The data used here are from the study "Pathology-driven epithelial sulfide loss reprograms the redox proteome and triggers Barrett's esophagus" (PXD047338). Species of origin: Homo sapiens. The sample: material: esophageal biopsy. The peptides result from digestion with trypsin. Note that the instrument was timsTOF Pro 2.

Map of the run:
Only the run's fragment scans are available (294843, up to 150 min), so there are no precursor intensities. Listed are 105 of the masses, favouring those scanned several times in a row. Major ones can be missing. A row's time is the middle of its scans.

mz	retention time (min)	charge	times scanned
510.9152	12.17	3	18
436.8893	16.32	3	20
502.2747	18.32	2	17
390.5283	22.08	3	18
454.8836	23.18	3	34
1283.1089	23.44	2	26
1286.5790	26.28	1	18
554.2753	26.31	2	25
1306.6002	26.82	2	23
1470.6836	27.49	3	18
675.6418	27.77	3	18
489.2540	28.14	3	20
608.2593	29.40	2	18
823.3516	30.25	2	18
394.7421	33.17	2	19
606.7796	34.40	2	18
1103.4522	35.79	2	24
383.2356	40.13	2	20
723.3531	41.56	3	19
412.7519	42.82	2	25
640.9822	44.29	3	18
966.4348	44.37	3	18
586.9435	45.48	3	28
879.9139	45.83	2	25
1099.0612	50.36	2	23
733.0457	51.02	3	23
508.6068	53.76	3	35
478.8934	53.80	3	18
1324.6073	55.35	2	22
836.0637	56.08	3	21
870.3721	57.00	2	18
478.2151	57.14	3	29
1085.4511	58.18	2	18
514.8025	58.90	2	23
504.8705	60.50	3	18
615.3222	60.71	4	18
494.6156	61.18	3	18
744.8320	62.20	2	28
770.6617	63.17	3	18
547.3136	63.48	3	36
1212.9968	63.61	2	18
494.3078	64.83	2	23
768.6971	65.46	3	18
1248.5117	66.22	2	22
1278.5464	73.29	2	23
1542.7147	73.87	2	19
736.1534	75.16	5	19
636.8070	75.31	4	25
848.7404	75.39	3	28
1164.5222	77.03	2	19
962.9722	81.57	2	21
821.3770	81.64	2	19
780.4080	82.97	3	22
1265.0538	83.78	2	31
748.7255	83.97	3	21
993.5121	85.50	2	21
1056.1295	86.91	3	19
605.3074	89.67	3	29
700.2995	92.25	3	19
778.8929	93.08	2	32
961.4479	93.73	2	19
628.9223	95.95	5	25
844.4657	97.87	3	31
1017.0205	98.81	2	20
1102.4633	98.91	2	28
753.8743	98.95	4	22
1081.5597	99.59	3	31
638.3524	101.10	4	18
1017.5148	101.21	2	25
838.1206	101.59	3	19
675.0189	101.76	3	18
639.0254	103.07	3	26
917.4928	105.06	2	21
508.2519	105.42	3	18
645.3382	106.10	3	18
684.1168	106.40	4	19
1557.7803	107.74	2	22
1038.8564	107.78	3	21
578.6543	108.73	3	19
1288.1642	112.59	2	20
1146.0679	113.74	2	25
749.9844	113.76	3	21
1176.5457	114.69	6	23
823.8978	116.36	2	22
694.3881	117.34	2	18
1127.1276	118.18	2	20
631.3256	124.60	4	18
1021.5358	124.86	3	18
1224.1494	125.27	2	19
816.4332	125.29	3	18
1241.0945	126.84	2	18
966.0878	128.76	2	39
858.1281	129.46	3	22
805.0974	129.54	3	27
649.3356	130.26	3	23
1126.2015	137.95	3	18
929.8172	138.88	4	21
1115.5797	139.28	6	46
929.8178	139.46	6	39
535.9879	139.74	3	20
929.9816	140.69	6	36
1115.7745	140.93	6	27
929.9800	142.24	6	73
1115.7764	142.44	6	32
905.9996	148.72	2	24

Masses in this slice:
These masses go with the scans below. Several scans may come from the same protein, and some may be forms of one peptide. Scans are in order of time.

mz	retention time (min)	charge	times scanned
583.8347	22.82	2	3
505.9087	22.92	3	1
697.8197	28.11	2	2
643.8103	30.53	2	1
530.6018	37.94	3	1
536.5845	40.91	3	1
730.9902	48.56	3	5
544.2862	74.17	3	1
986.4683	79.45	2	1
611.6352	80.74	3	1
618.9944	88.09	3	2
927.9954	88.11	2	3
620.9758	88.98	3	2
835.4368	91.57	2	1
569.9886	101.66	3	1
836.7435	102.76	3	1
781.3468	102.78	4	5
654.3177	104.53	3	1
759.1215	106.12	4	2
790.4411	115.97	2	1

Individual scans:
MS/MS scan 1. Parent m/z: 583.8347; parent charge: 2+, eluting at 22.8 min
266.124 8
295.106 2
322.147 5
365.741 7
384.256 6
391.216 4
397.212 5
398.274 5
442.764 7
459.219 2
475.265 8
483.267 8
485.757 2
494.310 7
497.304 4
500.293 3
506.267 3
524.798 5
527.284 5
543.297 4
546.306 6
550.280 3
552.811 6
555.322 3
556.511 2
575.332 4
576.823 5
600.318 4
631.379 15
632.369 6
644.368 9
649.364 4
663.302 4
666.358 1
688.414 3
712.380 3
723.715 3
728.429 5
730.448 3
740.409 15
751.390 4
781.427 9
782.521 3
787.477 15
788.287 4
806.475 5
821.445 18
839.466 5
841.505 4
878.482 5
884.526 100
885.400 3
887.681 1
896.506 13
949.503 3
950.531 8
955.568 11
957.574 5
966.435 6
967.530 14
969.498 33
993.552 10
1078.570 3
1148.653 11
Peptide candidates:
  NPAPGVLTNKR: confident, 99%
Source protein: Zinc finger C2HC domain-containing protein 1A (ZC2HC1A, Q96GY0)
Identified fragments:
y8	884.526
y5	631.379
y7	787.477
y9	955.568
y8^2	442.764
b7	649.364
prec-NH3^2	575.332
y4-H2O	500.293
y6	730.448

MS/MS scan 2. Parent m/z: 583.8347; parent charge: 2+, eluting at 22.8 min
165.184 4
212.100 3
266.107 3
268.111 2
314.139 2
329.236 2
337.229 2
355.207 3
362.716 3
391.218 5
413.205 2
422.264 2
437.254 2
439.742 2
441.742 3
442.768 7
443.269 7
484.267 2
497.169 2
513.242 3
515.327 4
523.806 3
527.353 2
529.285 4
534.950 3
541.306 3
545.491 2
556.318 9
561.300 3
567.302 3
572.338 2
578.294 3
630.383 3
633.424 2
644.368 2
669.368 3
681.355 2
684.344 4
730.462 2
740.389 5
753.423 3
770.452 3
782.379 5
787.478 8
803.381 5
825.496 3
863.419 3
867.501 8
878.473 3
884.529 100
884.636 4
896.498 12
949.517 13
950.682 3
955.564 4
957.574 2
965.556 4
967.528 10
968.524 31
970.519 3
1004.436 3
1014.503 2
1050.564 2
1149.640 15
The same precursor as scan 1 and at about the same time. Recurring here: that scan's y6, y7, y8, y8^2 and y9.
Peptide candidates:
  NPAPGVLTNKR: probable, 90%
Source protein: Zinc finger C2HC domain-containing protein 1A (ZC2HC1A, Q96GY0)
Identified fragments:
y8	884.529
y7	787.478
y8-NH3	867.501
y8^2	442.768
y9	955.564
y7-NH3	770.452
b2	212.100
y6	730.462

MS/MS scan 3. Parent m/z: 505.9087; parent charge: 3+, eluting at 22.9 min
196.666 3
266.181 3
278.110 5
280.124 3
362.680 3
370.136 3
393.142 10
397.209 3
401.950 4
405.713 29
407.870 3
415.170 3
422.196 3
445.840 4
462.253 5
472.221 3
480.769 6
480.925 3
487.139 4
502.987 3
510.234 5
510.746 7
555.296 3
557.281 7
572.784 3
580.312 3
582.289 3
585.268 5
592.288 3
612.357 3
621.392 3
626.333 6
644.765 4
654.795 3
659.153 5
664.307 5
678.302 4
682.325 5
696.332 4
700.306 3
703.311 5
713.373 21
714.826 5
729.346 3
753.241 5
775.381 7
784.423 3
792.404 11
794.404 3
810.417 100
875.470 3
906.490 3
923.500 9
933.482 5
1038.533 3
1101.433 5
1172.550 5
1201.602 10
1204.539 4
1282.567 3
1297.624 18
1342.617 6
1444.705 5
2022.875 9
Peptide candidates:
  AENYDIPSADRHK: confident, 99%
Source protein: Ubiquitin-like modifier-activating enzyme 1 (UBA1, P22314)
Identified fragments:
y7	810.417
y7^2	405.713
y6	713.373
y11-H2O	1297.624
y7-H2O	792.404
y10	1201.602
y8	923.500
y5	626.333
int NY	278.110
y8^2	462.253
y6-NH3	696.332
y4	555.296
y10-H2O^2	592.288
y9	1038.533

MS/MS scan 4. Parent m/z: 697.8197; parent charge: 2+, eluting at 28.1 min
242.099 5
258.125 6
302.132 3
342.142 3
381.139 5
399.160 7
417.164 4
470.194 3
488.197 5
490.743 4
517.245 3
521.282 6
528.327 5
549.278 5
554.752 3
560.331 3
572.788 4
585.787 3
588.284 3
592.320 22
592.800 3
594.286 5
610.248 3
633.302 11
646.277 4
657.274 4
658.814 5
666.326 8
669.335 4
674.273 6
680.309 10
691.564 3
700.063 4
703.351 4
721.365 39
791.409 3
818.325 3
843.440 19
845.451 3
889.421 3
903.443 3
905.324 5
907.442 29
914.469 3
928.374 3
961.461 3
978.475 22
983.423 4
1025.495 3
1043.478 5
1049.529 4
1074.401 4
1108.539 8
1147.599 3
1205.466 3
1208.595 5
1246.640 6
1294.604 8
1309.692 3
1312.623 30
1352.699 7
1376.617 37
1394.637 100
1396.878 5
Peptide candidates:
  EGTEAWEAAM[+15.9949]KR: confident, 99%
Source protein: Cytoplasmic dynein 1 heavy chain 1 (DYNC1H1, Q14204)
Identified fragments:
prec	1394.637
y6	721.365
y7	907.442
y8	978.475
y5	592.320
y7-CH4SO	843.440
y11^2	633.302
y4	521.282
b6	674.273
b5	488.197
y5-CH4SO	528.327
y10	1208.595
b10-H2O	1074.401
a6	646.277
y6-H2O	703.351
b4	417.164
int TEA	302.132
b5-H2O	470.194
y7-H2O	889.421
y8-NH3	961.461

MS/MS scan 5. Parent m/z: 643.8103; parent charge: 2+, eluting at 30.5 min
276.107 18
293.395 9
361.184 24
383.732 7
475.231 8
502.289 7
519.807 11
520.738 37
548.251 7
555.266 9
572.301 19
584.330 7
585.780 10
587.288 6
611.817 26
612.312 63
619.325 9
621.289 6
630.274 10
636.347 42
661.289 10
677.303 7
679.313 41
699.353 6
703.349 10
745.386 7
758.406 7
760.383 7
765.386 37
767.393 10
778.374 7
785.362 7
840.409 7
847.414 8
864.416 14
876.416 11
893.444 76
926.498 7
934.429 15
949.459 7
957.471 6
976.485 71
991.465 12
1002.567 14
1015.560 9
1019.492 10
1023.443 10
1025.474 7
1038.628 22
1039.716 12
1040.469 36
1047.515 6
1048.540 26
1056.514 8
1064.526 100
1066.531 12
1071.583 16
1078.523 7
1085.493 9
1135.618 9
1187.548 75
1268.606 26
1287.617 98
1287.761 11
Peptide candidates:
  VFM[+15.9949]QEFKEGR: confident, 99%
Source protein: Actin-related protein 2/3 complex subunit 2 (ARPC2, O15144)
Identified fragments:
y7	893.444
y9	1187.548
y8-CH4SO	976.485
y5	636.347
y6	765.386
y8^2	520.738
y8	1040.469
y3	361.184
y7-NH3	876.416
y8-NH3	1023.443
y5-NH3	619.325
b9-NH3^2	548.251

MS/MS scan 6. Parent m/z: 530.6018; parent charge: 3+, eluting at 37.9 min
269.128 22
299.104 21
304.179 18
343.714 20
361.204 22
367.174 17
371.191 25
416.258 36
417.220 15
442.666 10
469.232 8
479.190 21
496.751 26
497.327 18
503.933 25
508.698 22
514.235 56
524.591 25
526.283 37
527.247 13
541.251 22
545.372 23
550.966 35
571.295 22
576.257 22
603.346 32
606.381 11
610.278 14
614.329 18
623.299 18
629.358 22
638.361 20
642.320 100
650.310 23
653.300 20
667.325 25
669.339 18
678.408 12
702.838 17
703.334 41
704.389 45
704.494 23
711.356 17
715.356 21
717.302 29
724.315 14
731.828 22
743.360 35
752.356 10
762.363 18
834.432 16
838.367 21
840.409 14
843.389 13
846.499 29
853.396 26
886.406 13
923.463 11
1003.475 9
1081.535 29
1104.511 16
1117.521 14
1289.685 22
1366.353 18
Peptide candidates:
  ERLDQPM[+15.9949]TEIVSR: unlikely, 35%
Source protein: Ubiquitin-like modifier-activating enzyme 1 (UBA1, P22314), if the peptide is right
Identified fragments:
b5	642.320
y6	704.389
y5	603.346
prec-H2O^3	524.591
b2-NH3	269.128
a5	614.329
y7-H2O^2	417.220
b7	886.406
b8-CH4SO	923.463

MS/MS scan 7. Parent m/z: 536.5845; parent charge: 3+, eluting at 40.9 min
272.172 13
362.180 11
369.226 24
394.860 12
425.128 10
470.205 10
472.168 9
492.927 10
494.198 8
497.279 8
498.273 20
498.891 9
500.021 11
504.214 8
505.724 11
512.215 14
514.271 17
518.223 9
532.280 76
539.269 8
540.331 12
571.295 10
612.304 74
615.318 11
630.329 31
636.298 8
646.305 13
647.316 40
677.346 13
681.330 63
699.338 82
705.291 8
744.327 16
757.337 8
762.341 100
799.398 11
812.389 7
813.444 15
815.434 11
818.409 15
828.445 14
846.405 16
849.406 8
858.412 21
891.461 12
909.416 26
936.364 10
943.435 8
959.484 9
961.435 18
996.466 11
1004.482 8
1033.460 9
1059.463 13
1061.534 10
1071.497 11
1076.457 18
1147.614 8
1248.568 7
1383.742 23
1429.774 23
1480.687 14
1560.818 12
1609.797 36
Peptide candidates:
  ARPATDSFDDYPPR: confident, 99%
Source protein: Eukaryotic translation initiation factor 4B (EIF4B, P23588)
Identified fragments:
y6	762.341
b7	699.338
y4	532.280
b6	612.304
b7-H2O	681.330
y5	647.316
y7	909.416
y3	369.226
b10	1076.457
b9	961.435
y6-H2O	744.327
b8	846.405
a8	818.409
y2	272.172
b5	497.279
b9-H2O	943.435

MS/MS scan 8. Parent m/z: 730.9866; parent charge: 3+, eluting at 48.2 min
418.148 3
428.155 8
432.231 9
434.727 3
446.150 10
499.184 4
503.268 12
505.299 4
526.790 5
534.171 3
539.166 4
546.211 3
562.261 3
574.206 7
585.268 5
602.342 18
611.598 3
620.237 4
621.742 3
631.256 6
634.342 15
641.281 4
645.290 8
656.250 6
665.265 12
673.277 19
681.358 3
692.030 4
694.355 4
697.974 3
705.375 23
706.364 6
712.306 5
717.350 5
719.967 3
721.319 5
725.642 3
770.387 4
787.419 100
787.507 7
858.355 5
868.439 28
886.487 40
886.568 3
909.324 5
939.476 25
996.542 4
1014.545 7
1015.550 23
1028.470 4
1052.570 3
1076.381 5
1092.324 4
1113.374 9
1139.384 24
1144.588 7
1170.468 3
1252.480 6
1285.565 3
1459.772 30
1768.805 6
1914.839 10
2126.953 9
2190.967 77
Peptide candidates:
  M[+15.9949]QM[+15.9949]LEDEDDLAYAETEKK: confident, 99%
Source protein: Cytoplasmic dynein 1 heavy chain 1 (DYNC1H1, Q14204)
Identified fragments:
y7	868.439
y8	939.476
b9	1139.384
y6	705.375
y5	634.342
b5	665.265
b10	1252.480
y15	1768.805
y9^2	526.790
b7	909.324
y4	505.299
y7^2	434.727
y9	1052.570
Likely co-fragmented peptide: GDSGEQVGQVAWAR, 2+, precursor 730.35. Ions: b5 446.150, y5 602.342, b7 673.277, y7 787.419, b9 858.355, y8 886.487, y9 1014.545, b11 1028.470

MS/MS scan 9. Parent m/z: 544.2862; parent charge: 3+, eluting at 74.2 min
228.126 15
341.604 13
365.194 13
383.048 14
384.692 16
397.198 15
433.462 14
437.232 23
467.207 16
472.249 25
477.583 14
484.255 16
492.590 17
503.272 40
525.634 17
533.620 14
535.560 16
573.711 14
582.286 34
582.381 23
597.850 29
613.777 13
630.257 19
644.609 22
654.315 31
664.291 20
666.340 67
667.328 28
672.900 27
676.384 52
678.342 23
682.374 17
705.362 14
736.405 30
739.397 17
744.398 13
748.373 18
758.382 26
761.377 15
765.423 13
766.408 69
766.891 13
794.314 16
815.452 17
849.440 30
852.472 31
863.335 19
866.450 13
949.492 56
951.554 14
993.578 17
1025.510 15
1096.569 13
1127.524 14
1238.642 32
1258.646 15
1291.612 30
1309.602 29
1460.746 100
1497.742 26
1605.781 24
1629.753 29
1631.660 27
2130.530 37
Peptide candidates:
  VANLHFPSVYVEQK: probable, 90%
Source protein: Sterile alpha motif domain-containing protein 9 (SAMD9, Q5K651)
Identified fragments:
y12	1460.746
y13^2	766.408
y5	666.340
y8	949.492
b8-NH3	849.440
y6-NH3	748.373
b6	682.374
int NLH	365.194
y6	765.423
b8	866.450
y9	1096.569

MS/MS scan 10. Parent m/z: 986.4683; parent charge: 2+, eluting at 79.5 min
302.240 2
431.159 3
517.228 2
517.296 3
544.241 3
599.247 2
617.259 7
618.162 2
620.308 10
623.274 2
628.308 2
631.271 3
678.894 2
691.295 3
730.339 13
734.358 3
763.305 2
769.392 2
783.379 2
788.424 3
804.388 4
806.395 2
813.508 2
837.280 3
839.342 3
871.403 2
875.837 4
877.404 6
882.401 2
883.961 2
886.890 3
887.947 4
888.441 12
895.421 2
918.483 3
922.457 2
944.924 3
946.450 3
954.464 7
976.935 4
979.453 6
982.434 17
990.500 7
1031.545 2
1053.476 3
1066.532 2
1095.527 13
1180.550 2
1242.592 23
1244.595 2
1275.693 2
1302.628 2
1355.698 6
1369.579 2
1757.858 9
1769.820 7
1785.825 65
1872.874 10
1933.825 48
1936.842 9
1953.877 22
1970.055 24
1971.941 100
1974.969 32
Peptide candidates:
  VSPDM[+15.9949]AIFITM[+15.9949]NPGYAGR: probable, 90%
Source protein: Cytoplasmic dynein 1 heavy chain 1 (DYNC1H1, Q14204)
Identified fragments:
y16	1785.825
y11	1242.592
y9	982.434
b7	730.339
y10	1095.527
y17	1872.874
y6	620.308
b9	990.500
prec-CH4SO^2	954.464
b6	617.259
y12	1355.698
b8	877.404
y7	734.358
int PDM[+15.9949]A	431.159
int PDM[+15.9949]AI	544.241
b6-H2O	599.247

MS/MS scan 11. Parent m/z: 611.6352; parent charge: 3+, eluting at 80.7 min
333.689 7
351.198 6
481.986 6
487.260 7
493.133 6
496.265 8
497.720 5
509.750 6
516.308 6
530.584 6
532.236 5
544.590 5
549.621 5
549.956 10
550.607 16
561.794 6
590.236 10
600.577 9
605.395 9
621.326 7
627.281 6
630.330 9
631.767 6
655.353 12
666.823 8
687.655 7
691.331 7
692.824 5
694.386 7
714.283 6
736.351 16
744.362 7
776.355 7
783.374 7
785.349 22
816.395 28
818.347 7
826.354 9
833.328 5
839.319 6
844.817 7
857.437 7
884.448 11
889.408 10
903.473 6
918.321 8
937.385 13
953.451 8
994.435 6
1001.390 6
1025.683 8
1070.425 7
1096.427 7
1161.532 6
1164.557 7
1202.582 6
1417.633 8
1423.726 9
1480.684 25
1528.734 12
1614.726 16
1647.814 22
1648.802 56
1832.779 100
Peptide candidates:
  ALPAVQQNNLDEDLIR and an aluminium ion in place of three protons (+23.958 Da), position not fixed by the fragments: possible, 40%
Source protein: Ubiquitin-like modifier-activating enzyme 1 (UBA1, P22314), if the peptide is right
Identified fragments:
y14	1648.802
y12	1480.684
y13^2	776.355
y8-NH3	994.435
y10^2	627.281
y4	516.308
y8-NH3^2	497.720

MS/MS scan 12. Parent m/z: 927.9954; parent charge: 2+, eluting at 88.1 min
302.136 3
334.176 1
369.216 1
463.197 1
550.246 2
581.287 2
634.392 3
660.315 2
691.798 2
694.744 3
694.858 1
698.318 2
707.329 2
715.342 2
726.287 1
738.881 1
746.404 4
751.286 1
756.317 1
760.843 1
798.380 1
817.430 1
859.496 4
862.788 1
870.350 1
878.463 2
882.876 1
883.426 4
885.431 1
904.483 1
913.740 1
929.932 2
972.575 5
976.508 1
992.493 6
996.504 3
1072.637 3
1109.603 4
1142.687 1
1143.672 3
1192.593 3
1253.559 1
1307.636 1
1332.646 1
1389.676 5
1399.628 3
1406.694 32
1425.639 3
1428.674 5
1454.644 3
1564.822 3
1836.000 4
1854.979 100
Peptide candidates:
  YKEEYAVLISEAQAIK: probable, 90%
Source protein: Cytoplasmic dynein 1 heavy chain 1 (DYNC1H1, Q14204)
Identified fragments:
y9	972.575
y8	859.496
b7	883.426
b9	1109.603
y7	746.404
b8	996.504
b4	550.246
b11-H2O	1307.636
y11	1142.687

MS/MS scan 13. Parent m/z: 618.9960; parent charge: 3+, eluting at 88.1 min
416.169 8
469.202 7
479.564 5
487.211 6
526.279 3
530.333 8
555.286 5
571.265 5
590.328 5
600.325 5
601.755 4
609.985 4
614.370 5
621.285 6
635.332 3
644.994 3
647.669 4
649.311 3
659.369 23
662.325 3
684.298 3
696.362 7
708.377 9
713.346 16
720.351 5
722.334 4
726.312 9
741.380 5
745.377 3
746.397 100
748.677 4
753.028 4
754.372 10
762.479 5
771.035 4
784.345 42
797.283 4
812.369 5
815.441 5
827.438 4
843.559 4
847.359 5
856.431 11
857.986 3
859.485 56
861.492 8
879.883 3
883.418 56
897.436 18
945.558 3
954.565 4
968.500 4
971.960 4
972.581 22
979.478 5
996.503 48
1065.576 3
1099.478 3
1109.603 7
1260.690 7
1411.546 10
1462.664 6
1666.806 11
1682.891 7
The same neutral mass as scan 12, in a different charge state and at about the same time. Recurring here: scan 12's b7, b8, b9, y7, y8 and y9.
Peptide candidates:
  YKEEYAVLISEAQAIK: probable, 90%
Source protein: Cytoplasmic dynein 1 heavy chain 1 (DYNC1H1, Q14204)
Identified fragments:
y7	746.397
b7	883.418
y8	859.485
b8	996.503
b6	784.345
y6	659.369
y9	972.581
b13-NH3^2	754.372
y5	530.333
b9	1109.603
b8-NH3	979.478
y9-H2O	954.565

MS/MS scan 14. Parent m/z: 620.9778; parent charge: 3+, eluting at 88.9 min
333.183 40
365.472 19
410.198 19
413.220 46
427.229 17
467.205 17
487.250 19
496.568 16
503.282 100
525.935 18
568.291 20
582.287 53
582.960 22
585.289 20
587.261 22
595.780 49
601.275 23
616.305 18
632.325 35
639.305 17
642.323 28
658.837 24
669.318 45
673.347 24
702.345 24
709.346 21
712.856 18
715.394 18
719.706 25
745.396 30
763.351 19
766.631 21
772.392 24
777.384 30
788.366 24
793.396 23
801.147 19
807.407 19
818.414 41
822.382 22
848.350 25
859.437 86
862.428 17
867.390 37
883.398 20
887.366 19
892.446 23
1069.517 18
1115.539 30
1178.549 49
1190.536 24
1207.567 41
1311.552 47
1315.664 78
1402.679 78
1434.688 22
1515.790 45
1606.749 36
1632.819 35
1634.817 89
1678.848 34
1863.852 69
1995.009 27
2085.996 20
Peptide candidates:
  GAFHVYPYLDSVVHEK: unlikely, 15%
  TMRSVGLEVYTQSFSR: unlikely, 5%
Source protein: Cilia- and flagella-associated protein 70 (CFAP70, Q5T0N1), if the peptide is right
Identified fragments under the best match:
b10^2	582.287
y3	413.220
b7	772.392
b14^2	793.396
y10-NH3^2	585.289

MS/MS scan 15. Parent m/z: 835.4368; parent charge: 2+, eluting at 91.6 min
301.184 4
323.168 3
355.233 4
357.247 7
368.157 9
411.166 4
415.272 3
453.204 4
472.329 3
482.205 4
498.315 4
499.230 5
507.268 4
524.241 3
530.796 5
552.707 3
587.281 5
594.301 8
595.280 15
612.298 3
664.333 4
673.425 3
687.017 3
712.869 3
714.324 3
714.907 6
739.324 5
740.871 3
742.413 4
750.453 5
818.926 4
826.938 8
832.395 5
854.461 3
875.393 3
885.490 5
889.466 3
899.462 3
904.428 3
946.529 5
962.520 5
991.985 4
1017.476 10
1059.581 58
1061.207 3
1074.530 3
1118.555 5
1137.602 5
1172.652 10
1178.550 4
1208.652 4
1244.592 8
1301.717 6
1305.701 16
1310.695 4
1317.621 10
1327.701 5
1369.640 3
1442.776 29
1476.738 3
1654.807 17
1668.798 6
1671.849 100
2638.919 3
Peptide candidates:
  QLIAQVM[+15.9949]LYSQGFR: probable, 90%
Source protein: Cytoplasmic dynein 1 heavy chain 1 (DYNC1H1, Q14204)
Identified fragments:
y8	1017.476
y5	594.301
y10	1244.592
prec-NH3^2	826.938
b3	355.233
y4	507.268

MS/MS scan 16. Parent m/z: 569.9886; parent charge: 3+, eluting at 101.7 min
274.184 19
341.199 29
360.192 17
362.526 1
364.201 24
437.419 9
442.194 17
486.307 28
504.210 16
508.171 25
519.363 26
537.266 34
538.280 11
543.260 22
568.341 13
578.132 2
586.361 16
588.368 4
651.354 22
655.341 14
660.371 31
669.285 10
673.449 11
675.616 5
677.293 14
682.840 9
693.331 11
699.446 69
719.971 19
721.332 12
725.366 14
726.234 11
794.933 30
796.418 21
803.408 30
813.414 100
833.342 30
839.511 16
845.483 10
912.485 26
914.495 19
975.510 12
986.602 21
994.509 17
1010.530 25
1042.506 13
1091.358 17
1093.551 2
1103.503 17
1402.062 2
Peptide candidates:
  KASVVTLPVYLNFTR: probable, 90%
Source protein: Cytoplasmic dynein 1 heavy chain 1 (DYNC1H1, Q14204)
Identified fragments:
y6	813.414
b7	699.446
y7	912.485
int PVY	360.192
b6	586.361
b6-H2O	568.341

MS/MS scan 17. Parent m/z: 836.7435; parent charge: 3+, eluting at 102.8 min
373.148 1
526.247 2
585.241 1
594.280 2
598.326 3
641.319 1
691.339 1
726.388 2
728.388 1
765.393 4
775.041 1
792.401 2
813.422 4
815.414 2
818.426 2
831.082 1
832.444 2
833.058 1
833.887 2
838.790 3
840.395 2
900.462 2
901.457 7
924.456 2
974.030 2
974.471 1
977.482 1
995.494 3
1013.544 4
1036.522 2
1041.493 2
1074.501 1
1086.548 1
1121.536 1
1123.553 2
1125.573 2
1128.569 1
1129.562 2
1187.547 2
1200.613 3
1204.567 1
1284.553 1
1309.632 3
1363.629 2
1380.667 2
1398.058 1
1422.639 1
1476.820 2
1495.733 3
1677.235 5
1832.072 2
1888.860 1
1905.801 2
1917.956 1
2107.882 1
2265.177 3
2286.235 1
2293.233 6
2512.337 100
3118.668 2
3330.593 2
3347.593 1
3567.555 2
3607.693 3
Peptide candidates:
  AVTLHDQ[+0.9840]GTAQWADLSSQFYLR: possible, 40%
Source protein: Ubiquitin-like modifier-activating enzyme 1 (UBA1, P22314), if the peptide is right
Identified fragments:
y8	1013.544
y6	813.422
b10	995.494
b12	1309.632
y4	598.326
y12-H2O	1495.733
b11	1123.553
b13	1380.667
b13-NH3	1363.629
y5	726.388
y7	900.462
b9	924.456
prec-NH3^3	831.082
y9	1128.569
b10-H2O	977.482

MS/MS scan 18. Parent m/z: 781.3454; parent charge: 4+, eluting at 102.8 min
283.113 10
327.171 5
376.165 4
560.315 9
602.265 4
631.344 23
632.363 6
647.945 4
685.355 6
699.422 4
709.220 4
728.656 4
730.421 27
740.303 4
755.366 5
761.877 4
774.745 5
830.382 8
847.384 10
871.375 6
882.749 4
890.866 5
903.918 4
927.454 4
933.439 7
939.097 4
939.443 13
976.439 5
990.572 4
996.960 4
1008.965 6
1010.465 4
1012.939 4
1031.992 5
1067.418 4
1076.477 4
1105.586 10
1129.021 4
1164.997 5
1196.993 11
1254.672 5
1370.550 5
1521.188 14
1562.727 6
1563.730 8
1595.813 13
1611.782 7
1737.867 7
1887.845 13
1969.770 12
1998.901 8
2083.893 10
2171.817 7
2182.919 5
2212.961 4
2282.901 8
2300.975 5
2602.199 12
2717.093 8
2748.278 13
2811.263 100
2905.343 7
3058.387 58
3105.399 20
Peptide candidates:
  M[+15.9949]YPIDFEKDDDSNFHM[+15.9949]DFIVAASNLR: probable, 90%
Source protein: Ubiquitin-like modifier-activating enzyme 1 (UBA1, P22314)
Identified fragments:
y7	730.421
y6	631.344
y24-CH4SO	2748.278
y22	2602.199
b19^2	1196.993
a2	283.113
y10	1105.586
y5	560.315
y15	1737.867
y9	990.572

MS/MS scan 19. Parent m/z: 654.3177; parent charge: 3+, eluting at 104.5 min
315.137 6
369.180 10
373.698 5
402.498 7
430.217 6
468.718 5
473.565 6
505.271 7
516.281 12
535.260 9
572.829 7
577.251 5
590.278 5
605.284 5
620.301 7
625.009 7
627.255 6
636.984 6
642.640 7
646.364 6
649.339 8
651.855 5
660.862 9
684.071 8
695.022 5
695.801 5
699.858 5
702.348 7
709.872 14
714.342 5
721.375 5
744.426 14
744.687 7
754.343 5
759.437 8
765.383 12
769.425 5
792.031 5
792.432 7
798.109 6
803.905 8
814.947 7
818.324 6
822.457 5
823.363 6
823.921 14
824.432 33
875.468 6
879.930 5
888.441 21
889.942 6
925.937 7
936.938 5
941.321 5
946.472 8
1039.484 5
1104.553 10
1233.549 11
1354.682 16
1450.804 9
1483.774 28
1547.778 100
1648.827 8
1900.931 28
Peptide candidates:
  ANEVEQM[+15.9949]IRDLEASIAR: probable, 90%
Source protein: Cytoplasmic dynein 1 heavy chain 1 (DYNC1H1, Q14204)
Identified fragments:
y13	1547.778
y13-CH4SO	1483.774
y15^2	888.441
y14^2	823.921
y12^2	709.872
y13-H2O^2	765.383
b9-H2O^2	535.260
y7	759.437
y6	646.364
b7	818.324
y15-NH3^2	879.930

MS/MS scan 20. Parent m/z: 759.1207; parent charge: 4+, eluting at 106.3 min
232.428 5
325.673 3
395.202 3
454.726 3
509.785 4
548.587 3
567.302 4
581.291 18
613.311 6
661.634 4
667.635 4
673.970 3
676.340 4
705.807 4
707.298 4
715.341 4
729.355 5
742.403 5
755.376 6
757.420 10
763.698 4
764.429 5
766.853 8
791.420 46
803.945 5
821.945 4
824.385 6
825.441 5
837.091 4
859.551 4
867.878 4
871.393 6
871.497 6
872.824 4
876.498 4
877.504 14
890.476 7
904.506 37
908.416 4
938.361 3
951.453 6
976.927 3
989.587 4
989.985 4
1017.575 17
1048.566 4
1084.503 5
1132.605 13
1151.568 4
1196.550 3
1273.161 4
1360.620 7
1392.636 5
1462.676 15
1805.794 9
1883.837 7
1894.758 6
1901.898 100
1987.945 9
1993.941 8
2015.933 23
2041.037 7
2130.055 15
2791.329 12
Peptide candidates:
  FNRYPLIIDPSGQATEFIM[+15.9949]NEYKDR: probable, 90%
Source protein: Cytoplasmic dynein 1 heavy chain 1 (DYNC1H1, Q14204)
Identified fragments:
y16	1901.898
b6	791.420
b7	904.506
b4	581.291
b8	1017.575
b9	1132.605
y12^2	766.853
y10	1360.620
y16-H2O	1883.837
y16^2	951.453
y6	824.385
y8	1084.503
b13-H2O^2	742.403
a8	989.587

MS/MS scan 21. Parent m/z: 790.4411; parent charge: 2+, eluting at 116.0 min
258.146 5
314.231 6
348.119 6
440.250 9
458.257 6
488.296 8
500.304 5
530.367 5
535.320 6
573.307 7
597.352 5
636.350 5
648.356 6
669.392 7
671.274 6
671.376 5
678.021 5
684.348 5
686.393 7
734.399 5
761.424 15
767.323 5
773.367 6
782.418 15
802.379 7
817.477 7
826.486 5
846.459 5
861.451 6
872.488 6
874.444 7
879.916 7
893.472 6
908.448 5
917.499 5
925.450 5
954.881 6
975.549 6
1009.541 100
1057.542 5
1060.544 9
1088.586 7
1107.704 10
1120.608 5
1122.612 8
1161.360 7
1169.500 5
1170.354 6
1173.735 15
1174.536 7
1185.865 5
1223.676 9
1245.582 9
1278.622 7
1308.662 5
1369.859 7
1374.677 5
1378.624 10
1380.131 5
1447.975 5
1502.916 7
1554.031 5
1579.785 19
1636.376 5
Peptide candidates:
  ASVVTLPVYLNFTR: probable, 90%
Source protein: Cytoplasmic dynein 1 heavy chain 1 (DYNC1H1, Q14204)
Identified fragments:
y8	1009.541
y10	1223.676
b5-H2O	440.250
y9	1122.612
b5	458.257
b3	258.146

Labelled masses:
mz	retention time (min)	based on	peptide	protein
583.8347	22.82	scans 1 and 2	NPAPGVLTNKR	ZC2HC1A
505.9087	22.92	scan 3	AENYDIPSADRHK	UBA1
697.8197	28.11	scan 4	EGTEAWEAAM[+15.9949]KR	DYNC1H1
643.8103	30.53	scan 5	VFM[+15.9949]QEFKEGR	ARPC2
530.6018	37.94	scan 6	ERLDQPM[+15.9949]TEIVSR (only a guess)	UBA1, if the peptide is right
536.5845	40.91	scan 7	ARPATDSFDDYPPR	EIF4B
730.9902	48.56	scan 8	M[+15.9949]QM[+15.9949]LEDEDDLAYAETEKK	DYNC1H1
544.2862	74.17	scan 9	VANLHFPSVYVEQK	SAMD9
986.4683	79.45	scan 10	VSPDM[+15.9949]AIFITM[+15.9949]NPGYAGR	DYNC1H1
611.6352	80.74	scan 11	ALPAVQQNNLDEDLIR and an aluminium ion in place of three protons (+23.958 Da), position not fixed by the fragments (only a guess)	UBA1, if the peptide is right
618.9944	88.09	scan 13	YKEEYAVLISEAQAIK	DYNC1H1
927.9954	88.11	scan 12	YKEEYAVLISEAQAIK	DYNC1H1
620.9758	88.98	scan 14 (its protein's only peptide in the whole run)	GAFHVYPYLDSVVHEK (only a guess)	CFAP70, if the peptide is right (rests on one peptide)
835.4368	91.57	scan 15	QLIAQVM[+15.9949]LYSQGFR	DYNC1H1
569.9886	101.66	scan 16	KASVVTLPVYLNFTR	DYNC1H1
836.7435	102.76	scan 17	AVTLHDQ[+0.9840]GTAQWADLSSQFYLR (only a guess)	UBA1, if the peptide is right
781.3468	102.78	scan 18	M[+15.9949]YPIDFEKDDDSNFHM[+15.9949]DFIVAASNLR	UBA1
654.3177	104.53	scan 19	ANEVEQM[+15.9949]IRDLEASIAR	DYNC1H1
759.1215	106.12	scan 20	FNRYPLIIDPSGQATEFIM[+15.9949]NEYKDR	DYNC1H1
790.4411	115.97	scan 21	ASVVTLPVYLNFTR	DYNC1H1

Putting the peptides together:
- Scans 3 and 18: 2 peptides of Ubiquitin-like modifier-activating enzyme 1 (UBA1, P22314). These scans cover residues 844-882 of its 1058 residues. Scans 6, 11 and 17 may belong here too.
- Scans 4, 8, 10, 12, 13, 15, 16, 19, 20 and 21: 9 peptides of Cytoplasmic dynein 1 heavy chain 1 (DYNC1H1, Q14204). These scans cover residues 541-552, 2008-2025, 2047-2060, 3430-3462, 3583-3607, 4346-4363 and 4601-4615 of its 4646 residues.